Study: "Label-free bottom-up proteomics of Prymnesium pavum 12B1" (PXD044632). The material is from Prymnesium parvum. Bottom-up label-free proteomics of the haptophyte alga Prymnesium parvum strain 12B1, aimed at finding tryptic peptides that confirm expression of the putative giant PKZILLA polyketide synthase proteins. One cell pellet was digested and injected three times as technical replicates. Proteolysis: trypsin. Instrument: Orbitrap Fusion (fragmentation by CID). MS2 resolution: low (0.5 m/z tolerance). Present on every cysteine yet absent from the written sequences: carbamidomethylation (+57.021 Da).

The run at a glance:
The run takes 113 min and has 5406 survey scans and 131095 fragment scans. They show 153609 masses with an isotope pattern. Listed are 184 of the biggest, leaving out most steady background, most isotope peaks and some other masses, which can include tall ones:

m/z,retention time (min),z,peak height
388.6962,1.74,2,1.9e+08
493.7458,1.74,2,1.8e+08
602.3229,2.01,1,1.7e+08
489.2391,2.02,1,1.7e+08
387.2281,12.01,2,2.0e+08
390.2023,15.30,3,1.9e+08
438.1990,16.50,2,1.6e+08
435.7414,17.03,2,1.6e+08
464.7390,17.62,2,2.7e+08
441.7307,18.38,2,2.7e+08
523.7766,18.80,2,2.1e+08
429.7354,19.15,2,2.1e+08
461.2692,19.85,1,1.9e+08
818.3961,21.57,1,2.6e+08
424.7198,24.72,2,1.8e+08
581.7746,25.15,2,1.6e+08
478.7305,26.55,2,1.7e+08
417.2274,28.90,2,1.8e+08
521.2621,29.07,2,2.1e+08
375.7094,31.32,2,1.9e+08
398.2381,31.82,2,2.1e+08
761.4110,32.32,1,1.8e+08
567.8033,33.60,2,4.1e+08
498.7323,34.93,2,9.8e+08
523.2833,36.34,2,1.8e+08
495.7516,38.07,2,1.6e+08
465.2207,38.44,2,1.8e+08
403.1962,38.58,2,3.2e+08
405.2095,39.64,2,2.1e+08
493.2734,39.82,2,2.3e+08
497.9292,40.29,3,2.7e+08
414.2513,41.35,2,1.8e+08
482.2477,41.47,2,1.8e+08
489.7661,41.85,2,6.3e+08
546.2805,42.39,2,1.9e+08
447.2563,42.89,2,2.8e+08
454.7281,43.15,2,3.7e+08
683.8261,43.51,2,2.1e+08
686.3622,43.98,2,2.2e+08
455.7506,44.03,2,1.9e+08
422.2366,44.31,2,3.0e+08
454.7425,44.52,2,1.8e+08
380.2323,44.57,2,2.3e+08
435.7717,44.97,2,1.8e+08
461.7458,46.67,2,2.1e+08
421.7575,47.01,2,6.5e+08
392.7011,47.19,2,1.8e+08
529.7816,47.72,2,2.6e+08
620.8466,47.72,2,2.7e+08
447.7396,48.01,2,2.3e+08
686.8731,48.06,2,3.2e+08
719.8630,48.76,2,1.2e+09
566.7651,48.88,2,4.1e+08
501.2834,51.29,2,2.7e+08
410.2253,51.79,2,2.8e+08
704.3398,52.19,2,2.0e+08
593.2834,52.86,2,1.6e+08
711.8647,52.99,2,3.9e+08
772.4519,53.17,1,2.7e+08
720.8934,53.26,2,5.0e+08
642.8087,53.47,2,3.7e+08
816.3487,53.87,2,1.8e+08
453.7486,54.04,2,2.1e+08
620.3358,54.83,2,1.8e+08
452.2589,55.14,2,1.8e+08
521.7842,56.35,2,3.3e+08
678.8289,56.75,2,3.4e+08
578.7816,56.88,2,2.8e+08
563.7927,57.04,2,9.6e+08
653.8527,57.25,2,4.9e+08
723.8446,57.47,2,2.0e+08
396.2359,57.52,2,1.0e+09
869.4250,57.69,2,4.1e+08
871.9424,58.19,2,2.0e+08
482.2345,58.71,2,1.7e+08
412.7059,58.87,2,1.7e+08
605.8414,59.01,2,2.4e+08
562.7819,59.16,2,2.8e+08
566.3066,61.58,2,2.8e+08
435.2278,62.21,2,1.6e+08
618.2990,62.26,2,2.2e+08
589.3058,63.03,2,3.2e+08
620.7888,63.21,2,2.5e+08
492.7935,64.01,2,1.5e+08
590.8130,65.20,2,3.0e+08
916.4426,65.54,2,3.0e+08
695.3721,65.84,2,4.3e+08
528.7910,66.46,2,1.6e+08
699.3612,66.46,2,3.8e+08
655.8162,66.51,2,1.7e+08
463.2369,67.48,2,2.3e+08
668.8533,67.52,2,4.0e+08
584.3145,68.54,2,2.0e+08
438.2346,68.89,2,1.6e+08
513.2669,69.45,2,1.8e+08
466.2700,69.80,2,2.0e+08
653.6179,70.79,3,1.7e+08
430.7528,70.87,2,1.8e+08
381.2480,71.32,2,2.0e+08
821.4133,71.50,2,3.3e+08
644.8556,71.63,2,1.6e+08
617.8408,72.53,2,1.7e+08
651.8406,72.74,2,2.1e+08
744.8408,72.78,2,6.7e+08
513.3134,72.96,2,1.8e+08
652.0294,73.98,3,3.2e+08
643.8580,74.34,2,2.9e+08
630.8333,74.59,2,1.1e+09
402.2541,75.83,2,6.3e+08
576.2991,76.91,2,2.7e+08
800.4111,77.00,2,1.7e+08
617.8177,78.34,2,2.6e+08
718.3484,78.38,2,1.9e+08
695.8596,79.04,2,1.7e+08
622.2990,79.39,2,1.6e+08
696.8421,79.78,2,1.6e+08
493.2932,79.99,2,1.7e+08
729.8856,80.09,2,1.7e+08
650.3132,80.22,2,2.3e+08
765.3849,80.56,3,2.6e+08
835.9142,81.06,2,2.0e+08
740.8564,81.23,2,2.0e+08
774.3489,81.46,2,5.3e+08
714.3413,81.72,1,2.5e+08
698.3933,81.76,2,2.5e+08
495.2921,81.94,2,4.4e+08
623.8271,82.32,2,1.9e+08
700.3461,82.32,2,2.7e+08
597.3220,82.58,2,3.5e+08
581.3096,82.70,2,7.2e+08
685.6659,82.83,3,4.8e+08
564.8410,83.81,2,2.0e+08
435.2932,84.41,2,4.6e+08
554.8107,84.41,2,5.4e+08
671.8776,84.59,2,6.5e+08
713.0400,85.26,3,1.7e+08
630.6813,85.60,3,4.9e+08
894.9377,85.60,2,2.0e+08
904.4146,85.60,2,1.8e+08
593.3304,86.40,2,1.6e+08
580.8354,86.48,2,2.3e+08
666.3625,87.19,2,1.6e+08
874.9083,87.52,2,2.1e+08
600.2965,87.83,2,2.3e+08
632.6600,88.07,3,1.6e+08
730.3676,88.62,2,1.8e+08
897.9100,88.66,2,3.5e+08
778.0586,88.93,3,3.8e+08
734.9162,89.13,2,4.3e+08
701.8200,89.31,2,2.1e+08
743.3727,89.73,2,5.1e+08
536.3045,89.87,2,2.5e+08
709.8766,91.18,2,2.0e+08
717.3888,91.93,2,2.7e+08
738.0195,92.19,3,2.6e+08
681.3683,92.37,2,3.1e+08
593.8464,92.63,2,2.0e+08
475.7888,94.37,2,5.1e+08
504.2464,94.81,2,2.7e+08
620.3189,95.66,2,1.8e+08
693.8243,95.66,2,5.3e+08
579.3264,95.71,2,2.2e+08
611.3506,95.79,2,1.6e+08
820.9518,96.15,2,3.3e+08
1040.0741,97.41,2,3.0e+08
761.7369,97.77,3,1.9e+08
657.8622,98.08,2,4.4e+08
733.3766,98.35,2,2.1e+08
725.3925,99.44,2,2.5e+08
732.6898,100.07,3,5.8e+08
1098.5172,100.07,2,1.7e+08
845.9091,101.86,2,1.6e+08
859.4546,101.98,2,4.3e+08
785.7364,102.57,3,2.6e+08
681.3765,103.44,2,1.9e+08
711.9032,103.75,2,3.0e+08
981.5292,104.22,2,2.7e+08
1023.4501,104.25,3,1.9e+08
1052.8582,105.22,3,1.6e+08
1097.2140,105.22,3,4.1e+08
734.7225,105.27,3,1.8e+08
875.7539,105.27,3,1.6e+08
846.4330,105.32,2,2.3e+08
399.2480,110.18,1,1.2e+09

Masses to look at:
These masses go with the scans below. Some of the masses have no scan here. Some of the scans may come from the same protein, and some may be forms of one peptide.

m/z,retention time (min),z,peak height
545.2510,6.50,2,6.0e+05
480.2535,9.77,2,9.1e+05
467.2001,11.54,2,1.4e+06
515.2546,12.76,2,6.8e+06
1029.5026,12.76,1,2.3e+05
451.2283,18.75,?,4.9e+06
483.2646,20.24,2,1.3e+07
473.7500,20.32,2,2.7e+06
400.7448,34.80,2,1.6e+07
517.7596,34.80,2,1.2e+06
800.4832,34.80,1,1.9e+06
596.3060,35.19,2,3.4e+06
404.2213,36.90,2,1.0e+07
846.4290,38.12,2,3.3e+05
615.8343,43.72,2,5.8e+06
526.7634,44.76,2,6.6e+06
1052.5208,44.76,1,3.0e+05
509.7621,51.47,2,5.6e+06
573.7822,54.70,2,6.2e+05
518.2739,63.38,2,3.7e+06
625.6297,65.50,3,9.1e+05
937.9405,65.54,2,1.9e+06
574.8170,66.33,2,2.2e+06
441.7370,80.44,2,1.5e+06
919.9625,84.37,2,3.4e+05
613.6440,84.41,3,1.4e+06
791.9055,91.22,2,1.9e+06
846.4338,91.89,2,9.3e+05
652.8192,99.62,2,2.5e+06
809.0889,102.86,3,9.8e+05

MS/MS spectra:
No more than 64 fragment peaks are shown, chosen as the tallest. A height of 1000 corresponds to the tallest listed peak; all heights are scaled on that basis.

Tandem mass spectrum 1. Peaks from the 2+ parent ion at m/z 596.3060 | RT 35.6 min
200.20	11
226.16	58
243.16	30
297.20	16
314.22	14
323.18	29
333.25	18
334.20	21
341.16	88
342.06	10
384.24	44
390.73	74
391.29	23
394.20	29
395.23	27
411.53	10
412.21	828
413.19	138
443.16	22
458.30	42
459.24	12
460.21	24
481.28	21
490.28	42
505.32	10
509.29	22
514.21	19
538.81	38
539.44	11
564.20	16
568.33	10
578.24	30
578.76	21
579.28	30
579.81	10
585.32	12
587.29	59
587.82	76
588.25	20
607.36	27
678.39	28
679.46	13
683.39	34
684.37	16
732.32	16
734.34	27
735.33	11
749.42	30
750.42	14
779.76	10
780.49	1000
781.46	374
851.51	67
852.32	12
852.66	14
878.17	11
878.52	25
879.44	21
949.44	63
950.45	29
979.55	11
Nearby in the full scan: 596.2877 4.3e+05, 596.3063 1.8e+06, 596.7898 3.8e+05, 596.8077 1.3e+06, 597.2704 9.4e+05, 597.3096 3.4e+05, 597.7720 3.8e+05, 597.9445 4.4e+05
Assignment: DPQAPPGAPVSR, confident
Protein: glycerol-3-phosphate dehydrogenase (AB1Y20_021276, A0AB34JLL2)
Fragment annotation:
m/z 458.30: y4
m/z 683.39: y7
m/z 780.49: y8
m/z 390.73: y8^2
m/z 851.51: y9
m/z 490.28: y10^2
m/z 538.81: y11^2
m/z 341.16: b3
m/z 412.21: b4
m/z 509.29: b5
m/z 734.34: b8
m/z 323.18: b3-18
m/z 394.20: b4-18
m/z 384.24: a4
m/z 481.28: a5
m/z 587.29: precursor-18^2
m/z 413.19: b4 M+1
m/z 459.24: y4 M+1
m/z 684.37: y7 M+1
m/z 735.33: b8 M+1
m/z 781.46: y8 M+1
m/z 852.32: y9 M+1

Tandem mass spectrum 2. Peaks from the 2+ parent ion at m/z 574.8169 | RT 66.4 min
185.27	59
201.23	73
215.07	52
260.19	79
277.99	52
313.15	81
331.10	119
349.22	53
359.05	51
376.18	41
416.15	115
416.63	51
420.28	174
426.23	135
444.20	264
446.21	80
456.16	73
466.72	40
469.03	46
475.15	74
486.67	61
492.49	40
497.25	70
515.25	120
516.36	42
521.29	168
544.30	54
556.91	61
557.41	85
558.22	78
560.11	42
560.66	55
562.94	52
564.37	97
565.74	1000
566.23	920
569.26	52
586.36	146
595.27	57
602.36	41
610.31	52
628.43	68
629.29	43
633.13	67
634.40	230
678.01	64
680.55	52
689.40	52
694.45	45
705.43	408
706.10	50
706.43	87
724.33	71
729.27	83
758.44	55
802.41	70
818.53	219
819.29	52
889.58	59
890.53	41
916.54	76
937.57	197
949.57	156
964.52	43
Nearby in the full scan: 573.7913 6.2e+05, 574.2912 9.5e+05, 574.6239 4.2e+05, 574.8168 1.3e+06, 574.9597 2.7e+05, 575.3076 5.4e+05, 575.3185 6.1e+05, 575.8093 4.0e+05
Assignment: TGTAIALTAAMK, confident
Protein: glycerol-3-phosphate dehydrogenase (AB1Y20_021276, A0AB34JLL2)
Fragment annotation:
m/z 349.22: y3
m/z 420.28: y4
m/z 521.29: y5
m/z 634.40: y6
m/z 705.43: y7
m/z 818.53: y8
m/z 889.58: y9
m/z 331.10: b4
m/z 444.20: b5
m/z 515.25: b6
m/z 628.43: b7
m/z 313.15: b4-18
m/z 426.23: b5-18
m/z 497.25: b6-18
m/z 610.31: b7-18
m/z 565.74: precursor-18^2
m/z 516.36: b6 M+1
m/z 890.53: y9 M+1

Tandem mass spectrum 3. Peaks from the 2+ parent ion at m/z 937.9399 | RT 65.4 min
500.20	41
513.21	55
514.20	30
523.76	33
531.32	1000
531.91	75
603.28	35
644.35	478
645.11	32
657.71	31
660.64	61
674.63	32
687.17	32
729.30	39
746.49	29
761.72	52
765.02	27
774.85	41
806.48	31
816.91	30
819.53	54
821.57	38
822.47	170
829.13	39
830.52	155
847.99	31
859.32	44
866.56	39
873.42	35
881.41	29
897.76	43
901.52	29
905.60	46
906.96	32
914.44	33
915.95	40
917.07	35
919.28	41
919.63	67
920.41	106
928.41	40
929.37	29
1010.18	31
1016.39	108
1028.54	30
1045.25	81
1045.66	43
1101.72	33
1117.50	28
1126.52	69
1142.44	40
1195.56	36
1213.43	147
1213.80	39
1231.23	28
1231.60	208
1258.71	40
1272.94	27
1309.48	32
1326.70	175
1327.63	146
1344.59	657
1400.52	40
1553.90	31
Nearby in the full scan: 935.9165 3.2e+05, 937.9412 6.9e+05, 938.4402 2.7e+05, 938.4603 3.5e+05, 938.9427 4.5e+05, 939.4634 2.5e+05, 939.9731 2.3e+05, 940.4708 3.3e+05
Assignment: SMQQQQQDASVIPAGMR, confident
Protein: Enkurin domain-containing protein (AB1Y20_005876, A0AB34J0T0)
Fragment annotation:
m/z 531.32: y5
m/z 644.35: y6
m/z 830.52: y8
m/z 901.52: y9
m/z 1016.39: y10
m/z 603.28: b5
m/z 859.32: b7
m/z 1045.25: b9
m/z 1231.60: b11
m/z 1344.59: b12
m/z 513.21: y5-18
m/z 1126.52: y11-18
m/z 1028.54: b9-17
m/z 1213.43: b11-18
m/z 1326.70: b12-18

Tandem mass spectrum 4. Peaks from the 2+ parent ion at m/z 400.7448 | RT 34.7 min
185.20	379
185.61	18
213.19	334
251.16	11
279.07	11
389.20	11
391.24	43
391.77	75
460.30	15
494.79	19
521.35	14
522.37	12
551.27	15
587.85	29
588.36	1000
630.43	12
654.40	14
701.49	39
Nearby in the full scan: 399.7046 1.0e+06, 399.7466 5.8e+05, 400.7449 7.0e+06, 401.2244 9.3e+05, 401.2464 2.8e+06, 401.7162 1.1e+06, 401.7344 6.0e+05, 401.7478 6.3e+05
Assignment: VIGAALEK, confident
Protein: COR domain-containing protein (AB1Y20_012397, A0AB34IR96)
Fragment annotation:
m/z 588.36: y6
m/z 701.49: y7
m/z 213.19: b2
m/z 654.40: b7
m/z 185.20: a2
m/z 391.77: precursor-18^2

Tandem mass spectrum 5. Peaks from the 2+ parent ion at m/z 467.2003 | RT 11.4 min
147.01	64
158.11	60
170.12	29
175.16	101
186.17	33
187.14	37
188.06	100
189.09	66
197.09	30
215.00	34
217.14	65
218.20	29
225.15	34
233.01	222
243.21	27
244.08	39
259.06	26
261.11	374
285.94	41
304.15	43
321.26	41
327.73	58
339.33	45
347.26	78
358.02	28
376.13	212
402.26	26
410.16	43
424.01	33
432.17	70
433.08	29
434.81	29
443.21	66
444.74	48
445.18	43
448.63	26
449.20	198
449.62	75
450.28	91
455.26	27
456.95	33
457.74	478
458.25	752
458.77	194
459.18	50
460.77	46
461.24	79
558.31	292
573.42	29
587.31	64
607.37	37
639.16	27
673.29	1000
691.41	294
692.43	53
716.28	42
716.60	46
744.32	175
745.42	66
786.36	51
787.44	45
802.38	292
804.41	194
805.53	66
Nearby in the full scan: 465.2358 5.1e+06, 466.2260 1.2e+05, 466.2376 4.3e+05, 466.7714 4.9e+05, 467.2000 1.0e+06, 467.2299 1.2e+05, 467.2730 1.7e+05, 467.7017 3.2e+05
Assignment: MEDPNAEK, confident
Protein: glycerol-3-phosphate dehydrogenase (AB1Y20_021276, A0AB34JLL2)
Fragment annotation:
m/z 347.26: y3
m/z 461.24: y4
m/z 558.31: y5
m/z 673.29: y6
m/z 802.38: y7
m/z 261.11: b2
m/z 376.13: b3
m/z 587.31: b5
m/z 443.21: y4-18
m/z 358.02: b3-18
m/z 455.26: b4-18
m/z 233.01: a2
m/z 445.18: a4
m/z 458.25: precursor-18^2

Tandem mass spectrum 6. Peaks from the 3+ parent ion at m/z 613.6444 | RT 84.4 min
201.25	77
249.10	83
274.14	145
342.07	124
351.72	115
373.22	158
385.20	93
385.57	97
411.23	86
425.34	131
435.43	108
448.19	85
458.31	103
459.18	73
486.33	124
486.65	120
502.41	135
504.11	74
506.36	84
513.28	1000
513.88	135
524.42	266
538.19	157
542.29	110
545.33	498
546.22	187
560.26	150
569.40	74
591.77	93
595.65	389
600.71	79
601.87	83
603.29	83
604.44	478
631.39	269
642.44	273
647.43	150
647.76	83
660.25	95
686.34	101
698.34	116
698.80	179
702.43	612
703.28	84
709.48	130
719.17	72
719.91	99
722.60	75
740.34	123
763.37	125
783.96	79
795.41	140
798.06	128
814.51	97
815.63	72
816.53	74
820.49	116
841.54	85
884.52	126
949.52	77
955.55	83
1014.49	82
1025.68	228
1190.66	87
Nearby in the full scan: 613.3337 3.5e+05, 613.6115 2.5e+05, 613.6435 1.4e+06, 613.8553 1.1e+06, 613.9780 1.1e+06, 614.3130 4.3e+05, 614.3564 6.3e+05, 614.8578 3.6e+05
Assignment: EAIELAHEPFAEEVVR, confident
Protein: Uncharacterized protein (AB1Y20_015629, A0AB34JXP2)
Fragment annotation:
m/z 274.14: y2
m/z 373.22: y3
m/z 502.41: y4
m/z 631.39: y5
m/z 702.43: y6
m/z 351.72: y6^2
m/z 642.44: y11^2
m/z 698.80: y12^2
m/z 763.37: y13^2
m/z 201.25: b2
m/z 569.40: b10^2
m/z 604.44: b11^2
m/z 1190.66: b11-18
m/z 595.65: b11-18^2
m/z 425.34: b4-18 or y7^2
m/z 538.19: y9^2 or b5-18
m/z 703.28: y6 M+1

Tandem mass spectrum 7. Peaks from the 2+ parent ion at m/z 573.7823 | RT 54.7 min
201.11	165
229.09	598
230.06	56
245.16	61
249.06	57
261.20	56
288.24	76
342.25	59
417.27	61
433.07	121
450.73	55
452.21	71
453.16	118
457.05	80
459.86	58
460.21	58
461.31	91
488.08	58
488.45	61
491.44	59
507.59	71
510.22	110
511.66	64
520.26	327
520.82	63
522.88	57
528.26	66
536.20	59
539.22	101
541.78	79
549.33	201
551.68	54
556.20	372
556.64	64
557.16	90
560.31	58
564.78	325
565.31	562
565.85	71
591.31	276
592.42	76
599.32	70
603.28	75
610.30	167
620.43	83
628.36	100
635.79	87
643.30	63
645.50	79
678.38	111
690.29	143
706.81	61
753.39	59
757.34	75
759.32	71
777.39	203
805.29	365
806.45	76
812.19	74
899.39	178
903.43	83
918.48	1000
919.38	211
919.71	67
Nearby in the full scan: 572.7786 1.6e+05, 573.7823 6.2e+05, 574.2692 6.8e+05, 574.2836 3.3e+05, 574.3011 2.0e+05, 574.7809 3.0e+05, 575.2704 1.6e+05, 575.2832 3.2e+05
Assignment: VELDSDAELR, confident
Protein: PPM-type phosphatase domain-containing protein (AB1Y20_020677, A0AB34JYB6)
Fragment annotation:
m/z 288.24: y2
m/z 417.27: y3
m/z 488.45: y4
m/z 603.28: y5
m/z 690.29: y6
m/z 805.29: y7
m/z 918.48: y8
m/z 229.09: b2
m/z 342.25: b3
m/z 457.05: b4
m/z 201.11: a2
m/z 564.78: precursor-18^2
m/z 806.45: y7 M+1
m/z 919.38: y8 M+1

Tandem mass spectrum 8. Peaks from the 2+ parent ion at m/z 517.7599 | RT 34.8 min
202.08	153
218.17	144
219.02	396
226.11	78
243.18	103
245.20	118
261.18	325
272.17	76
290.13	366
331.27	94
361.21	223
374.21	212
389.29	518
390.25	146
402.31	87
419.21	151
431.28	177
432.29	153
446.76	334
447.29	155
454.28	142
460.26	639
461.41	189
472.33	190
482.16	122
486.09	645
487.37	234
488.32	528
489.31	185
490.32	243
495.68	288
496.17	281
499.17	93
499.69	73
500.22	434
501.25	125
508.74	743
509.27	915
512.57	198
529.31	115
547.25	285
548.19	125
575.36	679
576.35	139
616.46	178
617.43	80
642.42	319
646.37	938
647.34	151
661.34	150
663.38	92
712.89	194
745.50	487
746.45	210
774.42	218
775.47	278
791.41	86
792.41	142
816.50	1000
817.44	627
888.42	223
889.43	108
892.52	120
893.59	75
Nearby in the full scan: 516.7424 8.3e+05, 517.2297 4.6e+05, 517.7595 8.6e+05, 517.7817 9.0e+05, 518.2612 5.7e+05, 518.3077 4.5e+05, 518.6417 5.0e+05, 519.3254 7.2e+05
Assignment: AM[Oxidation]AEELINK, confident
Protein: glycerol-3-phosphate dehydrogenase (AB1Y20_021276, A0AB34JLL2)
Fragment annotation:
m/z 261.18: y2
m/z 374.21: y3
m/z 487.37: y4
m/z 616.46: y5
m/z 745.50: y6
m/z 816.50: y7
m/z 219.02: b2
m/z 290.13: b3
m/z 419.21: b4
m/z 661.34: b6
m/z 774.42: b7
m/z 888.42: b8
m/z 243.18: y2-18
m/z 272.17: b3-18
m/z 508.74: precursor-18^2
m/z 617.43: y5 M+1
m/z 746.45: y6 M+1
m/z 817.44: y7 M+1
m/z 889.43: b8 M+1

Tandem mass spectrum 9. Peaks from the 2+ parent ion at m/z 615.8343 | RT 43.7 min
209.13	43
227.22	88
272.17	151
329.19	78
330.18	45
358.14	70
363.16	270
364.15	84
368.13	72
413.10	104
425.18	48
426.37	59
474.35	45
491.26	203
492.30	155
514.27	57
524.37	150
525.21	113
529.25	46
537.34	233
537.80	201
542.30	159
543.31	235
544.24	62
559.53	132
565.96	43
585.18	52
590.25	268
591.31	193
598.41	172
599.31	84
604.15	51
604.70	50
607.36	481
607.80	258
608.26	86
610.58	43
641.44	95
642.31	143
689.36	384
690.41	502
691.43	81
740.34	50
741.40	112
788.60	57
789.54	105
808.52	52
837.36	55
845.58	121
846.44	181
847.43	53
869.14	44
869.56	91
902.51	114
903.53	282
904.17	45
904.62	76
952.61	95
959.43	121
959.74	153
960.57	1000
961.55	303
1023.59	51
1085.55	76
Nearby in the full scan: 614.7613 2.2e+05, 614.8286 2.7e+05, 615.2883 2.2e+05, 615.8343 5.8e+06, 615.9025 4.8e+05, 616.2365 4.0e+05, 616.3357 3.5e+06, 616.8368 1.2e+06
Assignment: TGIGGGVVVQSEK, confident
Protein: Enkurin domain-containing protein (AB1Y20_005876, A0AB34J0T0)
Fragment annotation:
m/z 363.16: y3
m/z 491.26: y4
m/z 590.25: y5
m/z 689.36: y6
m/z 788.60: y7
m/z 845.58: y8
m/z 902.51: y9
m/z 959.43: y10
m/z 272.17: b3
m/z 329.19: b4
m/z 542.30: b7
m/z 641.44: b8
m/z 740.34: b9
m/z 368.13: b5-18
m/z 425.18: b6-18
m/z 524.37: b7-18
m/z 358.14: a5
m/z 514.27: a7
m/z 364.15: y3 M+1

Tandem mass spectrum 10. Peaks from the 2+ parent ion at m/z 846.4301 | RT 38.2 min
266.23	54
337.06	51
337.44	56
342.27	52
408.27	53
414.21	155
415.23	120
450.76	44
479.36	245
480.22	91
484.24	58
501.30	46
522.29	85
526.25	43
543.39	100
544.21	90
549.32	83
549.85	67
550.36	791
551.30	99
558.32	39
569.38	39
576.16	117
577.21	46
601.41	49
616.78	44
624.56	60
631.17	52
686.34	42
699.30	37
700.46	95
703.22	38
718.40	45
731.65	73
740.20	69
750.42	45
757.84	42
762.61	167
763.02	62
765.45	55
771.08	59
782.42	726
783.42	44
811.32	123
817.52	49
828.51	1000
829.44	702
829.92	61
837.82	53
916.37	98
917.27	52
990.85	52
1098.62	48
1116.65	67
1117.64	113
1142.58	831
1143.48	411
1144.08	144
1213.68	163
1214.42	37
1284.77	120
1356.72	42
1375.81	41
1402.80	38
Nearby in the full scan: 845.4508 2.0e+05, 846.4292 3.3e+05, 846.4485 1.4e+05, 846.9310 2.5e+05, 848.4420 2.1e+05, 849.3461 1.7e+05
Assignment: APPAAAAPEPTAAPSTSGK, confident
Protein: COR domain-containing protein (AB1Y20_012397, A0AB34IR96)
Fragment annotation:
m/z 576.16: y6
m/z 718.40: y8
m/z 916.37: y10
m/z 1142.58: y12
m/z 1284.77: y14
m/z 762.61: y17^2
m/z 811.32: y18^2
m/z 266.23: b3
m/z 408.27: b5
m/z 550.36: b7
m/z 1116.65: b13
m/z 558.32: y6-18
m/z 700.46: y8-18
m/z 1098.62: b13-18
m/z 522.29: a7
m/z 479.36: b6 or y5
m/z 1213.68: y13 or b14
m/z 551.30: b7 M+1
m/z 577.21: y6 M+1
m/z 917.27: y10 M+1
m/z 1143.48: y12 M+1

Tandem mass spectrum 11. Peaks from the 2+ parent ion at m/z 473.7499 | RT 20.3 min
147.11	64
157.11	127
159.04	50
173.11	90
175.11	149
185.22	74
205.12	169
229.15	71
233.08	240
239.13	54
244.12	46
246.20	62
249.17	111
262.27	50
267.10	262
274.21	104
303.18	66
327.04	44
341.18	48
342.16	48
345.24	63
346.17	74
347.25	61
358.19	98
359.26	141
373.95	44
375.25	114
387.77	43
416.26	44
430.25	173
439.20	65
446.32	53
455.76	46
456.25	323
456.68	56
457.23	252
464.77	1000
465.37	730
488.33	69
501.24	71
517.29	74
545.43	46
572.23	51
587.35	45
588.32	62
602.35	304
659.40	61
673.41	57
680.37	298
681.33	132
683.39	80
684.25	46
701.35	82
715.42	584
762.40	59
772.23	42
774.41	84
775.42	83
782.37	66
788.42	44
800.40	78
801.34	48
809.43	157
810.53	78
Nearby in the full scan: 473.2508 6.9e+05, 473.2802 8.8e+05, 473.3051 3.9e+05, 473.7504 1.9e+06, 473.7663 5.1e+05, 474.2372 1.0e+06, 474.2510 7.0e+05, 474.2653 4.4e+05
Assignment: HEYAVTVK, confident
Protein: glycerol-3-phosphate dehydrogenase (AB1Y20_021276, A0AB34JLL2)
Fragment annotation:
m/z 147.11: y1
m/z 246.20: y2
m/z 347.25: y3
m/z 446.32: y4
m/z 517.29: y5
m/z 680.37: y6
m/z 809.43: y7
m/z 267.10: b2
m/z 430.25: b3
m/z 501.24: b4
m/z 701.35: b6
m/z 800.40: b7
m/z 229.15: y2-17
m/z 249.17: b2-18
m/z 683.39: b6-18
m/z 782.37: b7-18
m/z 239.13: a2
m/z 572.23: a5
m/z 464.77: precursor-18^2
m/z 681.33: y6 M+1
m/z 684.25: b6-18 M+1
m/z 801.34: b7 M+1
m/z 810.53: y7 M+1

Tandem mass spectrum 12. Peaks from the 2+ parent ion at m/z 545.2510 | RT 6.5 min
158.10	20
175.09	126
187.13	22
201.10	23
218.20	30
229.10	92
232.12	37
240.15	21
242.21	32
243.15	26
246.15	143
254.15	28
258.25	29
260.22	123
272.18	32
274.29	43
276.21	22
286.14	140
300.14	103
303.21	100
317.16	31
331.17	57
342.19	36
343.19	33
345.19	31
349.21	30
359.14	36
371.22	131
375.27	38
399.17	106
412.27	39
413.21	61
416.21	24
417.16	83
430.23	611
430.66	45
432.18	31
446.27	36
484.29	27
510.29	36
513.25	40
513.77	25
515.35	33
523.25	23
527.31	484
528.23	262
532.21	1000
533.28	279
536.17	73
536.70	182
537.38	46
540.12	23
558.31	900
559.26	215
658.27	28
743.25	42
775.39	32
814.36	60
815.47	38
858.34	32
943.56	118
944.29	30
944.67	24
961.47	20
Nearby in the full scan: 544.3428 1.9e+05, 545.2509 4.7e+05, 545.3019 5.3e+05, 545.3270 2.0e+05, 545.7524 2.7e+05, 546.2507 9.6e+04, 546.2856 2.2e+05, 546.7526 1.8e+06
Against scan 5, the neutral mass is about 156.10 Da heavier. Shared peaks include that scan's y5. Shifted by that mass: that scan's b2 to 417.16 (b3 here), b3 to 532.21 (b4 here), b5 to 743.25 (b6 here).
Assignment: RMEDPNAEK, fairly confident
Protein: glycerol-3-phosphate dehydrogenase (AB1Y20_021276, A0AB34JLL2)
Fragment annotation:
m/z 276.21: y2
m/z 558.31: y5
m/z 417.16: b3
m/z 532.21: b4
m/z 743.25: b6
m/z 814.36: b7
m/z 943.56: b8
m/z 399.17: b3-18
m/z 260.22: a2
m/z 533.28: b4 M+1
m/z 559.26: y5 M+1
m/z 815.47: b7 M+1

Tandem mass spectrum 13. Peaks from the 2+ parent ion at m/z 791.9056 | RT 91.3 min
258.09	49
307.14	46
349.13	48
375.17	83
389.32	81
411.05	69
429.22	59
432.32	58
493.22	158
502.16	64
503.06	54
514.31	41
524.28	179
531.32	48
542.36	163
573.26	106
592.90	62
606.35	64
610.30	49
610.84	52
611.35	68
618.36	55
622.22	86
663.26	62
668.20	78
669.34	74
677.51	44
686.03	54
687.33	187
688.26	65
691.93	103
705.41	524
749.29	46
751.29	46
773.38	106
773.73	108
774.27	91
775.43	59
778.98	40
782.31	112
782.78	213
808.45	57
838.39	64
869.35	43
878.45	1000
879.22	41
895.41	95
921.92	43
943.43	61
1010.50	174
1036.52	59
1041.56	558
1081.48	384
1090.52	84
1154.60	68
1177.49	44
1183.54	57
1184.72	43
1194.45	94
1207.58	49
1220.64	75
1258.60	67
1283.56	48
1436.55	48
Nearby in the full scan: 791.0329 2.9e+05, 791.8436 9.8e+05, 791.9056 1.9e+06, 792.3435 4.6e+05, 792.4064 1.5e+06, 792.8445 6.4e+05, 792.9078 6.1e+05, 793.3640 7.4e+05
Assignment: SLVELYPYADGTVR, confident
Protein: Uncharacterized protein (AB1Y20_015629, A0AB34JXP2)
Fragment annotation:
m/z 375.17: y3
m/z 432.32: y4
m/z 618.36: y6
m/z 878.45: y8
m/z 1041.56: y9
m/z 1154.60: y10
m/z 1283.56: y11
m/z 691.93: y12^2
m/z 429.22: b4
m/z 542.36: b5
m/z 705.41: b6
m/z 1036.52: b9
m/z 524.28: b5-18
m/z 687.33: b6-18
m/z 514.31: a5
m/z 677.51: a6
m/z 782.78: precursor-18^2
m/z 688.26: b6-18 M+1

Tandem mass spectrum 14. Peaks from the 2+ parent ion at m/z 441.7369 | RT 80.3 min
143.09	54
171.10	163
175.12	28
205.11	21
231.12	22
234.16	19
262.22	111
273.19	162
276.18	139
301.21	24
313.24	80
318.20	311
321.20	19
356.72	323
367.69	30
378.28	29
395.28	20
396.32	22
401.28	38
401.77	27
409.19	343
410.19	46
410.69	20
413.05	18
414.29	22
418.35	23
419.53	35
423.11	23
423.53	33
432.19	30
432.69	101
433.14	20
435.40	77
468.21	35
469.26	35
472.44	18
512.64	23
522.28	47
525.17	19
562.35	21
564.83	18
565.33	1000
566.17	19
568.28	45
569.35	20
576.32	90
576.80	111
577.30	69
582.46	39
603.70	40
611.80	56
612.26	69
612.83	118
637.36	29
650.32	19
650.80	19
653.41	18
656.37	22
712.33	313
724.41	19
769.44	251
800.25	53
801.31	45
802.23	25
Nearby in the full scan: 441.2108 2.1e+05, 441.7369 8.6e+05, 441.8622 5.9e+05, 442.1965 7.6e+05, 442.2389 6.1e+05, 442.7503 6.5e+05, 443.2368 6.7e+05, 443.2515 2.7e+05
Assignment: LGFPFSSK, confident
Protein: glycerol-3-phosphate dehydrogenase (AB1Y20_021276, A0AB34JLL2)
Fragment annotation:
m/z 234.16: y2
m/z 321.20: y3
m/z 468.21: y4
m/z 565.33: y5
m/z 712.33: y6
m/z 356.72: y6^2
m/z 769.44: y7
m/z 171.10: b2
m/z 318.20: b3
m/z 562.35: b5
m/z 143.09: a2
m/z 432.69: precursor-18^2
m/z 566.17: y5 M+1

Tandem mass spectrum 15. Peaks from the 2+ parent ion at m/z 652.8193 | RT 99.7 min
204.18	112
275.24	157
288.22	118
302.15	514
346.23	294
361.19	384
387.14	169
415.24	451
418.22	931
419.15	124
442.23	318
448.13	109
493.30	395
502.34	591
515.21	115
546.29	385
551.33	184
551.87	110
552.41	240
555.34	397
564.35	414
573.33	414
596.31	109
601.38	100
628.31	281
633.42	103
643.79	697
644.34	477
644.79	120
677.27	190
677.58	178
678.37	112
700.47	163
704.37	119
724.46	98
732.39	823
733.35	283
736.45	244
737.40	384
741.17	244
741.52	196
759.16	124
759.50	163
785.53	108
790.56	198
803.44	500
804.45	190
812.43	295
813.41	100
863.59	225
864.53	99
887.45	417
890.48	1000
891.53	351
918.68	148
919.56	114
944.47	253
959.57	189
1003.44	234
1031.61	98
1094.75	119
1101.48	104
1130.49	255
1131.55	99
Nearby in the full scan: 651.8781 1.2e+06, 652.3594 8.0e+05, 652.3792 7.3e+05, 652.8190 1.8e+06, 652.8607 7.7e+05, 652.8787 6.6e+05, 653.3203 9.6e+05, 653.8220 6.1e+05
Assignment: SDVLSAWQGWR, confident
Protein: glycerol-3-phosphate dehydrogenase (AB1Y20_021276, A0AB34JLL2)
Fragment annotation:
m/z 361.19: y2
m/z 418.22: y3
m/z 546.29: y4
m/z 732.39: y5
m/z 803.44: y6
m/z 890.48: y7
m/z 1003.44: y8
m/z 551.87: y9^2
m/z 302.15: b3
m/z 415.24: b4
m/z 573.33: b6
m/z 759.50: b7
m/z 887.45: b8
m/z 944.47: b9
m/z 1130.49: b10
m/z 555.34: b6-18
m/z 387.14: a4
m/z 502.34: b5 or y8^2
m/z 643.79: precursor-18^2
m/z 419.15: y3 M+1
m/z 733.35: y5 M+1
m/z 804.45: y6 M+1
m/z 891.53: y7 M+1
m/z 1131.55: b10 M+1

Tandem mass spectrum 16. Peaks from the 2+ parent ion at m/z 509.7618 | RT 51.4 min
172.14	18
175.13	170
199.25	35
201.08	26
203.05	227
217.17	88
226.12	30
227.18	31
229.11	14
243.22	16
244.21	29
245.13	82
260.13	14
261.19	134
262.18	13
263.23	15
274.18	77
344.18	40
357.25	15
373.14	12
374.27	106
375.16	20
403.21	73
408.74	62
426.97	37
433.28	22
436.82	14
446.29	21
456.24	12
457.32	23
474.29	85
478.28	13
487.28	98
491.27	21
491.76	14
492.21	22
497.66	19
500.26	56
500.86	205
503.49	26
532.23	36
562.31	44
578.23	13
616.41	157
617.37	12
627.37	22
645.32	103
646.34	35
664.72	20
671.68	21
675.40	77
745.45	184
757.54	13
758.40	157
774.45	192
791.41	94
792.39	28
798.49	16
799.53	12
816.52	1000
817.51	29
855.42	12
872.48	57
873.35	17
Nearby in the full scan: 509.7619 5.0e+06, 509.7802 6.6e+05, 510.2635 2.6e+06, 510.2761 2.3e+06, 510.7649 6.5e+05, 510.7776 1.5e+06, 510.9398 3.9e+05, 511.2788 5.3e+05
Relative to scan 8, this peptide measures about 16.00 Da lighter. The peaks in common include scan 8's y2, y3, y4, y5, y6 and y7. Shifted by that mass: scan 8's b2 to 203.05, b3 to 274.18, b4 to 403.21, b6 to 645.32, b7 to 758.40.
Assignment: AMAEELINK, confident
Protein: glycerol-3-phosphate dehydrogenase (AB1Y20_021276, A0AB34JLL2)
Fragment annotation:
m/z 261.19: y2
m/z 374.27: y3
m/z 487.28: y4
m/z 616.41: y5
m/z 745.45: y6
m/z 816.52: y7
m/z 408.74: y7^2
m/z 474.29: y8^2
m/z 203.05: b2
m/z 274.18: b3
m/z 403.21: b4
m/z 532.23: b5
m/z 645.32: b6
m/z 758.40: b7
m/z 872.48: b8
m/z 627.37: b6-18
m/z 175.13: a2
m/z 500.86: precursor-18^2
m/z 646.34: b6 M+1
m/z 817.51: y7 M+1
m/z 873.35: b8 M+1

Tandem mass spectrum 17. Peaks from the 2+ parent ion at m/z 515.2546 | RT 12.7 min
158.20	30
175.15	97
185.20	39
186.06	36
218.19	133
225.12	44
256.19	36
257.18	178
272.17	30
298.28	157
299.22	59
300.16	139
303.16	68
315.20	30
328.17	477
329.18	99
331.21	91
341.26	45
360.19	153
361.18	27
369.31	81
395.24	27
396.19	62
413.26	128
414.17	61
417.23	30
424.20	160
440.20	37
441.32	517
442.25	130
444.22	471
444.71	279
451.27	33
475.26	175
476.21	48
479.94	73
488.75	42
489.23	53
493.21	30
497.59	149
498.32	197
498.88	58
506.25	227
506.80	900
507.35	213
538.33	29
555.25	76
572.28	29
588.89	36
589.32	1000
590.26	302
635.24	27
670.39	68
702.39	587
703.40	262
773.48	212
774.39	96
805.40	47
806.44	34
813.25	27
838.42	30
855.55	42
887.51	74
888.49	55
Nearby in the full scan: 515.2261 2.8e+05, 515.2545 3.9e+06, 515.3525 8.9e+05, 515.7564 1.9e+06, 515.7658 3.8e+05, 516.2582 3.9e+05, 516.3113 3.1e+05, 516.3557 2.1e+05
Assignment: AANAINDGQR, confident
Protein: glycerol-3-phosphate dehydrogenase (AB1Y20_021276, A0AB34JLL2)
Fragment annotation:
m/z 175.15: y1
m/z 303.16: y2
m/z 360.19: y3
m/z 475.26: y4
m/z 589.32: y5
m/z 702.39: y6
m/z 773.48: y7
m/z 887.51: y8
m/z 444.22: y8^2
m/z 257.18: b3
m/z 328.17: b4
m/z 441.32: b5
m/z 555.25: b6
m/z 670.39: b7
m/z 855.55: b9
m/z 158.20: y1-17
m/z 572.28: y5-17
m/z 424.20: b5-17
m/z 538.33: b6-17
m/z 838.42: b9-17
m/z 300.16: a4
m/z 413.26: a5
m/z 506.25: precursor-18^2
m/z 361.18: y3 M+1
m/z 442.25: b5 M+1
m/z 476.21: y4 M+1
m/z 590.26: y5 M+1
m/z 703.40: y6 M+1
m/z 774.39: y7 M+1

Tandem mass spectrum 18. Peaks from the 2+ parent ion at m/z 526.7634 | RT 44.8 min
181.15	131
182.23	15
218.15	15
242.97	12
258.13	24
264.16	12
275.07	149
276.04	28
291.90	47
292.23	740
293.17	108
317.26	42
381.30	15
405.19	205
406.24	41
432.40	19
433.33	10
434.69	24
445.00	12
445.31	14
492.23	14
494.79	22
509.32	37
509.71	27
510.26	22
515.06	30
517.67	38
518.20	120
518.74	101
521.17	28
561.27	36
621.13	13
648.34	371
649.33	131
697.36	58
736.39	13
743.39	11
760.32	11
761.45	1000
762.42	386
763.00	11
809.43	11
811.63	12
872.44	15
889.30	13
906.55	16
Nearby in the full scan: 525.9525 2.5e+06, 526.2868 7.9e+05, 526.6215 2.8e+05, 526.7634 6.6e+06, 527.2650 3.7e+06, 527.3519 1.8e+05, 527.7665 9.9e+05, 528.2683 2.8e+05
Assignment: YQISEDVAK, confident
Protein: glycerol-3-phosphate dehydrogenase (AB1Y20_021276, A0AB34JLL2)
Fragment annotation:
m/z 218.15: y2
m/z 317.26: y3
m/z 561.27: y5
m/z 648.34: y6
m/z 761.45: y7
m/z 292.23: b2
m/z 405.19: b3
m/z 492.23: b4
m/z 275.07: b2-17
m/z 518.74: precursor-17^2
m/z 406.24: b3 M+1
m/z 649.33: y6 M+1
m/z 762.42: y7 M+1

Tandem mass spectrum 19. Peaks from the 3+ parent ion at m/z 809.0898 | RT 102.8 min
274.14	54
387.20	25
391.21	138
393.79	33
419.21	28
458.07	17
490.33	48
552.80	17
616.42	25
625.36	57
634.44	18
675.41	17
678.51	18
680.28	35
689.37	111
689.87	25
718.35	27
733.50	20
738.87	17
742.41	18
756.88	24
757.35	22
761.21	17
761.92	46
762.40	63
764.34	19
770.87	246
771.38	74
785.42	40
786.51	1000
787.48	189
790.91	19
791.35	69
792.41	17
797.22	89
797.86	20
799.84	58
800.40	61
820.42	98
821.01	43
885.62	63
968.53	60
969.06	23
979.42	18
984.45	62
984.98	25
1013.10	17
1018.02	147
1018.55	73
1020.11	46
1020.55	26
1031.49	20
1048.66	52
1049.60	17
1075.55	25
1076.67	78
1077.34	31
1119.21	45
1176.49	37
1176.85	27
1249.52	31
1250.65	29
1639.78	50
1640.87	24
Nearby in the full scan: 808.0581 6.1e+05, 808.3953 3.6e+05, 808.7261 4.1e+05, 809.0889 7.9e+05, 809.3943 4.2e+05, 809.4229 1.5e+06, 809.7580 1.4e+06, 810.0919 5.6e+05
Assignment: SWLAGQQEHLVQYVPQAVPFK, confident
Protein: glycerol-3-phosphate dehydrogenase (AB1Y20_021276, A0AB34JLL2)
Fragment annotation:
m/z 391.21: y3
m/z 490.33: y4
m/z 786.51: y7
m/z 393.79: y7^2
m/z 885.62: y8
m/z 1048.66: y9
m/z 984.45: y17^2
m/z 1020.11: y18^2
m/z 1076.67: y19^2
m/z 274.14: b2
m/z 387.20: b3
m/z 771.38: b7
m/z 1249.52: b11
m/z 770.87: b13^2
m/z 1639.78: b14
m/z 820.42: b14^2
m/z 968.53: b17^2
m/z 1018.02: b18^2
m/z 616.42: b11-18^2
m/z 761.92: b13-18^2
m/z 689.37: y6 or b12^2
m/z 787.48: y7 M+1
m/z 1049.60: y9 M+1
m/z 1250.65: b11 M+1
m/z 1640.87: b14 M+1

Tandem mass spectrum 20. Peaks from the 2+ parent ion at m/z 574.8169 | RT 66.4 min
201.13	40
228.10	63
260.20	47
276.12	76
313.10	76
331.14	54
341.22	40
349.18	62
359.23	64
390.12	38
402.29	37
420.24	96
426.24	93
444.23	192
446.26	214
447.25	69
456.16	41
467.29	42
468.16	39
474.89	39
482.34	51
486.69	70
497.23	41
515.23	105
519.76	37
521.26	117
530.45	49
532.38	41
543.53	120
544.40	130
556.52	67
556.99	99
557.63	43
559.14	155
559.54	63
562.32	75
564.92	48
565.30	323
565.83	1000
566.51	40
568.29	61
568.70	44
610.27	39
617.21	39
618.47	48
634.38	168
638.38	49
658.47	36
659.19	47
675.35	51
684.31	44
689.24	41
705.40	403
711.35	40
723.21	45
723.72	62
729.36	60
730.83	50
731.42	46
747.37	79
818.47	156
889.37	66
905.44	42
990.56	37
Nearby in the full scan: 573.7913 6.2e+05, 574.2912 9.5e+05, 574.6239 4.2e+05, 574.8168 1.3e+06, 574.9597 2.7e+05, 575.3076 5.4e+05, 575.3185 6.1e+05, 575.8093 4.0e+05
The same precursor as scan 2 and at about the same time. Recurring here: that scan's b5, b6, y3, y4, y5, y6, y7 and y8.
Assignment: TGTAIALTAAMK, confident
Protein: glycerol-3-phosphate dehydrogenase (AB1Y20_021276, A0AB34JLL2)
Fragment annotation:
m/z 349.18: y3
m/z 420.24: y4
m/z 521.26: y5
m/z 634.38: y6
m/z 705.40: y7
m/z 818.47: y8
m/z 990.56: y10
m/z 444.23: b5
m/z 515.23: b6
m/z 729.36: b8
m/z 402.29: y4-18
m/z 313.10: b4-18
m/z 426.24: b5-18
m/z 497.23: b6-18
m/z 610.27: b7-18
m/z 711.35: b8-18
m/z 565.83: precursor-18^2

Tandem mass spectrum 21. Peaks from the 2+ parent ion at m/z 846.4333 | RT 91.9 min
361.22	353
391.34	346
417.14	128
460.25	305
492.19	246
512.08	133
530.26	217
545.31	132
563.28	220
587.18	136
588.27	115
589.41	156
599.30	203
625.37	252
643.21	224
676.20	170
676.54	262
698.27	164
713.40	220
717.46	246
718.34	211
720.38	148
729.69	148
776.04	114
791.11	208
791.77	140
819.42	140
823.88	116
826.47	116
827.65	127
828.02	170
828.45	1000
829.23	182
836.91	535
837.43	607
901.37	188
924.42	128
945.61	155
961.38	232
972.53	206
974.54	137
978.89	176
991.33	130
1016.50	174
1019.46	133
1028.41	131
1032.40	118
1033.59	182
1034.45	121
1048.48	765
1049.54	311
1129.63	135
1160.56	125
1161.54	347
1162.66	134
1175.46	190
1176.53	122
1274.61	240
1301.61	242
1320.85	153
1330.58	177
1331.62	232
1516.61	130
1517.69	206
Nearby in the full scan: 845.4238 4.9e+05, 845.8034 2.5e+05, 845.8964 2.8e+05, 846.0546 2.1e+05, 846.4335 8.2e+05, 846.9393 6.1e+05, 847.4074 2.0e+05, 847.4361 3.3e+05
Assignment: EIECTNVGIIATPFK, confident
Protein: Uncharacterized protein (AB1Y20_015629, A0AB34JXP2)
Fragment annotation:
m/z 391.34: y3
m/z 492.19: y4
m/z 563.28: y5
m/z 676.54: y6
m/z 945.61: y9
m/z 530.26: y10^2
m/z 1160.56: y11
m/z 1320.85: y12
m/z 1016.50: b9
m/z 1129.63: b10
m/z 1301.61: b12
m/z 545.31: y5-18
m/z 828.45: b7-18 or y8-18
m/z 837.43: precursor-18^2

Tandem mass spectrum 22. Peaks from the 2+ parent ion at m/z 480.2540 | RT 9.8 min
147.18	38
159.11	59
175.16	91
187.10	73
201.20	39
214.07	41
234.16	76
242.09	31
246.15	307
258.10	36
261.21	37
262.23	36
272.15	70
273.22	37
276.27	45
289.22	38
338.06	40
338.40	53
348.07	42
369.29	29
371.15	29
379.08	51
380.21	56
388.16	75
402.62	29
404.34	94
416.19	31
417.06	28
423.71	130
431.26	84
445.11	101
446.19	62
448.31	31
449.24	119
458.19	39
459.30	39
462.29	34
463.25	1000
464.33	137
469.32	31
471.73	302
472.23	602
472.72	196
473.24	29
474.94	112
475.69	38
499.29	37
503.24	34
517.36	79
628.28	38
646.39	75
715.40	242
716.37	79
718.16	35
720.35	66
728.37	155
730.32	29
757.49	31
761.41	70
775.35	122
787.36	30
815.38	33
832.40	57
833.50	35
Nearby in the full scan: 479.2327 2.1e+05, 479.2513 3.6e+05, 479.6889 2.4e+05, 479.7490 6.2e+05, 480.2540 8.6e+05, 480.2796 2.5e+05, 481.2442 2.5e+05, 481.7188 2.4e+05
Assignment: no confident match

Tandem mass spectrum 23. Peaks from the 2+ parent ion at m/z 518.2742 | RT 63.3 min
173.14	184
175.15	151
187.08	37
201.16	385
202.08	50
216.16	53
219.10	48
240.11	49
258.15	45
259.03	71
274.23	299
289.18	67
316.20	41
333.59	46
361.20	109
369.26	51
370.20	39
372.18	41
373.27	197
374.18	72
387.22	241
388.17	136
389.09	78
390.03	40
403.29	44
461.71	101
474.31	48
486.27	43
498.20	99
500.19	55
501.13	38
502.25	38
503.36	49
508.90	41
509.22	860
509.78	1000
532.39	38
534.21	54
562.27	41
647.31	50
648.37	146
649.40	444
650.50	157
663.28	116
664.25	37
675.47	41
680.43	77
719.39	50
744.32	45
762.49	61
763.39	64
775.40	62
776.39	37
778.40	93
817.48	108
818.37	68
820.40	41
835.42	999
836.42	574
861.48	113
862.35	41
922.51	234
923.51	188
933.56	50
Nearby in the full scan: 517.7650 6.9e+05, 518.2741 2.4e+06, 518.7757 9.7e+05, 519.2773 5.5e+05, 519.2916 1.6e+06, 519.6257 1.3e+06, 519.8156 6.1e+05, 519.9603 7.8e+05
Assignment: LSGEEFVVR, confident
Protein: glycerol-3-phosphate dehydrogenase (AB1Y20_021276, A0AB34JLL2)
Fragment annotation:
m/z 175.15: y1
m/z 274.23: y2
m/z 373.27: y3
m/z 649.40: y5
m/z 778.40: y6
m/z 835.42: y7
m/z 922.51: y8
m/z 461.71: y8^2
m/z 201.16: b2
m/z 258.15: b3
m/z 387.22: b4
m/z 663.28: b6
m/z 762.49: b7
m/z 861.48: b8
m/z 503.36: y4-17
m/z 817.48: y7-18
m/z 240.11: b3-18
m/z 369.26: b4-18
m/z 498.20: b5-18
m/z 744.32: b7-18
m/z 173.14: a2
m/z 509.22: precursor-18^2
m/z 650.50: y5 M+1
m/z 664.25: b6 M+1
m/z 836.42: y7 M+1
m/z 862.35: b8 M+1

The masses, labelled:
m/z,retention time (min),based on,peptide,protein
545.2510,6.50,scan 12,RMEDPNAEK,glycerol-3-phosphate dehydrogenase (A0AB34JLL2)
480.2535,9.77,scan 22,not assigned,-
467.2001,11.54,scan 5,MEDPNAEK,glycerol-3-phosphate dehydrogenase (A0AB34JLL2)
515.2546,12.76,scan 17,AANAINDGQR,glycerol-3-phosphate dehydrogenase (A0AB34JLL2)
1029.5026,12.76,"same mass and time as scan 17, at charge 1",AANAINDGQR,glycerol-3-phosphate dehydrogenase (A0AB34JLL2)
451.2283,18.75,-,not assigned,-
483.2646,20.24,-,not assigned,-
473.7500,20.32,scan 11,HEYAVTVK,glycerol-3-phosphate dehydrogenase (A0AB34JLL2)
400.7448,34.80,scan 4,VIGAALEK,COR domain-containing protein (A0AB34IR96)
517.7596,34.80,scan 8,AM[Oxidation]AEELINK,glycerol-3-phosphate dehydrogenase (A0AB34JLL2)
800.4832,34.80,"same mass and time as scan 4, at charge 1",VIGAALEK,COR domain-containing protein (A0AB34IR96)
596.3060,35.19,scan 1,DPQAPPGAPVSR,glycerol-3-phosphate dehydrogenase (A0AB34JLL2)
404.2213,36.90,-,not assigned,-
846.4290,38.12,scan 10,APPAAAAPEPTAAPSTSGK,COR domain-containing protein (A0AB34IR96)
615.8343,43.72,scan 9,TGIGGGVVVQSEK,Enkurin domain-containing protein (A0AB34J0T0)
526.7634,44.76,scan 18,YQISEDVAK,glycerol-3-phosphate dehydrogenase (A0AB34JLL2)
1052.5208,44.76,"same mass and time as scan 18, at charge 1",YQISEDVAK,glycerol-3-phosphate dehydrogenase (A0AB34JLL2)
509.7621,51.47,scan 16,AMAEELINK,glycerol-3-phosphate dehydrogenase (A0AB34JLL2)
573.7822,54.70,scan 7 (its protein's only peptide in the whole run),VELDSDAELR,PPM-type phosphatase domain-containing protein (A0AB34JYB6) (rests on one peptide)
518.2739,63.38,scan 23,LSGEEFVVR,glycerol-3-phosphate dehydrogenase (A0AB34JLL2)
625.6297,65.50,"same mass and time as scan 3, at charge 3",SMQQQQQDASVIPAGMR,Enkurin domain-containing protein (A0AB34J0T0)
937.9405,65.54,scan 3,SMQQQQQDASVIPAGMR,Enkurin domain-containing protein (A0AB34J0T0)
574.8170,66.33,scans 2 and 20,TGTAIALTAAMK,glycerol-3-phosphate dehydrogenase (A0AB34JLL2)
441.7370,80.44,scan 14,LGFPFSSK,glycerol-3-phosphate dehydrogenase (A0AB34JLL2)
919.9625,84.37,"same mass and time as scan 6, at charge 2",EAIELAHEPFAEEVVR,Uncharacterized protein (A0AB34JXP2)
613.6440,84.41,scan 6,EAIELAHEPFAEEVVR,Uncharacterized protein (A0AB34JXP2)
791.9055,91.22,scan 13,SLVELYPYADGTVR,Uncharacterized protein (A0AB34JXP2)
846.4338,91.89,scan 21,EIECTNVGIIATPFK,Uncharacterized protein (A0AB34JXP2)
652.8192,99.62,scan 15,SDVLSAWQGWR,glycerol-3-phosphate dehydrogenase (A0AB34JLL2)
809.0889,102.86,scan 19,SWLAGQQEHLVQYVPQAVPFK,glycerol-3-phosphate dehydrogenase (A0AB34JLL2)

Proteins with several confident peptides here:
- Scans 1, 2, 5, 8, 11, 12, 14, 15, 16, 17, 18, 19, 20 and 23: 12 peptides of glycerol-3-phosphate dehydrogenase (AB1Y20_021276, A0AB34JLL2). These scans cover residues 167-187, 260-271, 303-311, 328-336, 421-431, 436-447, 472-480, 520-528, 551-560, 583-590 and 690-697 of its 763 residues.
- Scans 3 and 9: 2 peptides of Enkurin domain-containing protein (AB1Y20_005876, A0AB34J0T0). These scans cover residues 119-131 and 222-238 of its 311 residues.
- Scans 4 and 10: 2 peptides of COR domain-containing protein (AB1Y20_012397, A0AB34IR96). These scans cover residues 51-58 and 1117-1135 of its 1596 residues.
- Scans 6, 13 and 21: 3 peptides of Uncharacterized protein (AB1Y20_015629, A0AB34JXP2). These scans cover residues 187-201, 241-256 and 314-327 of its 361 residues.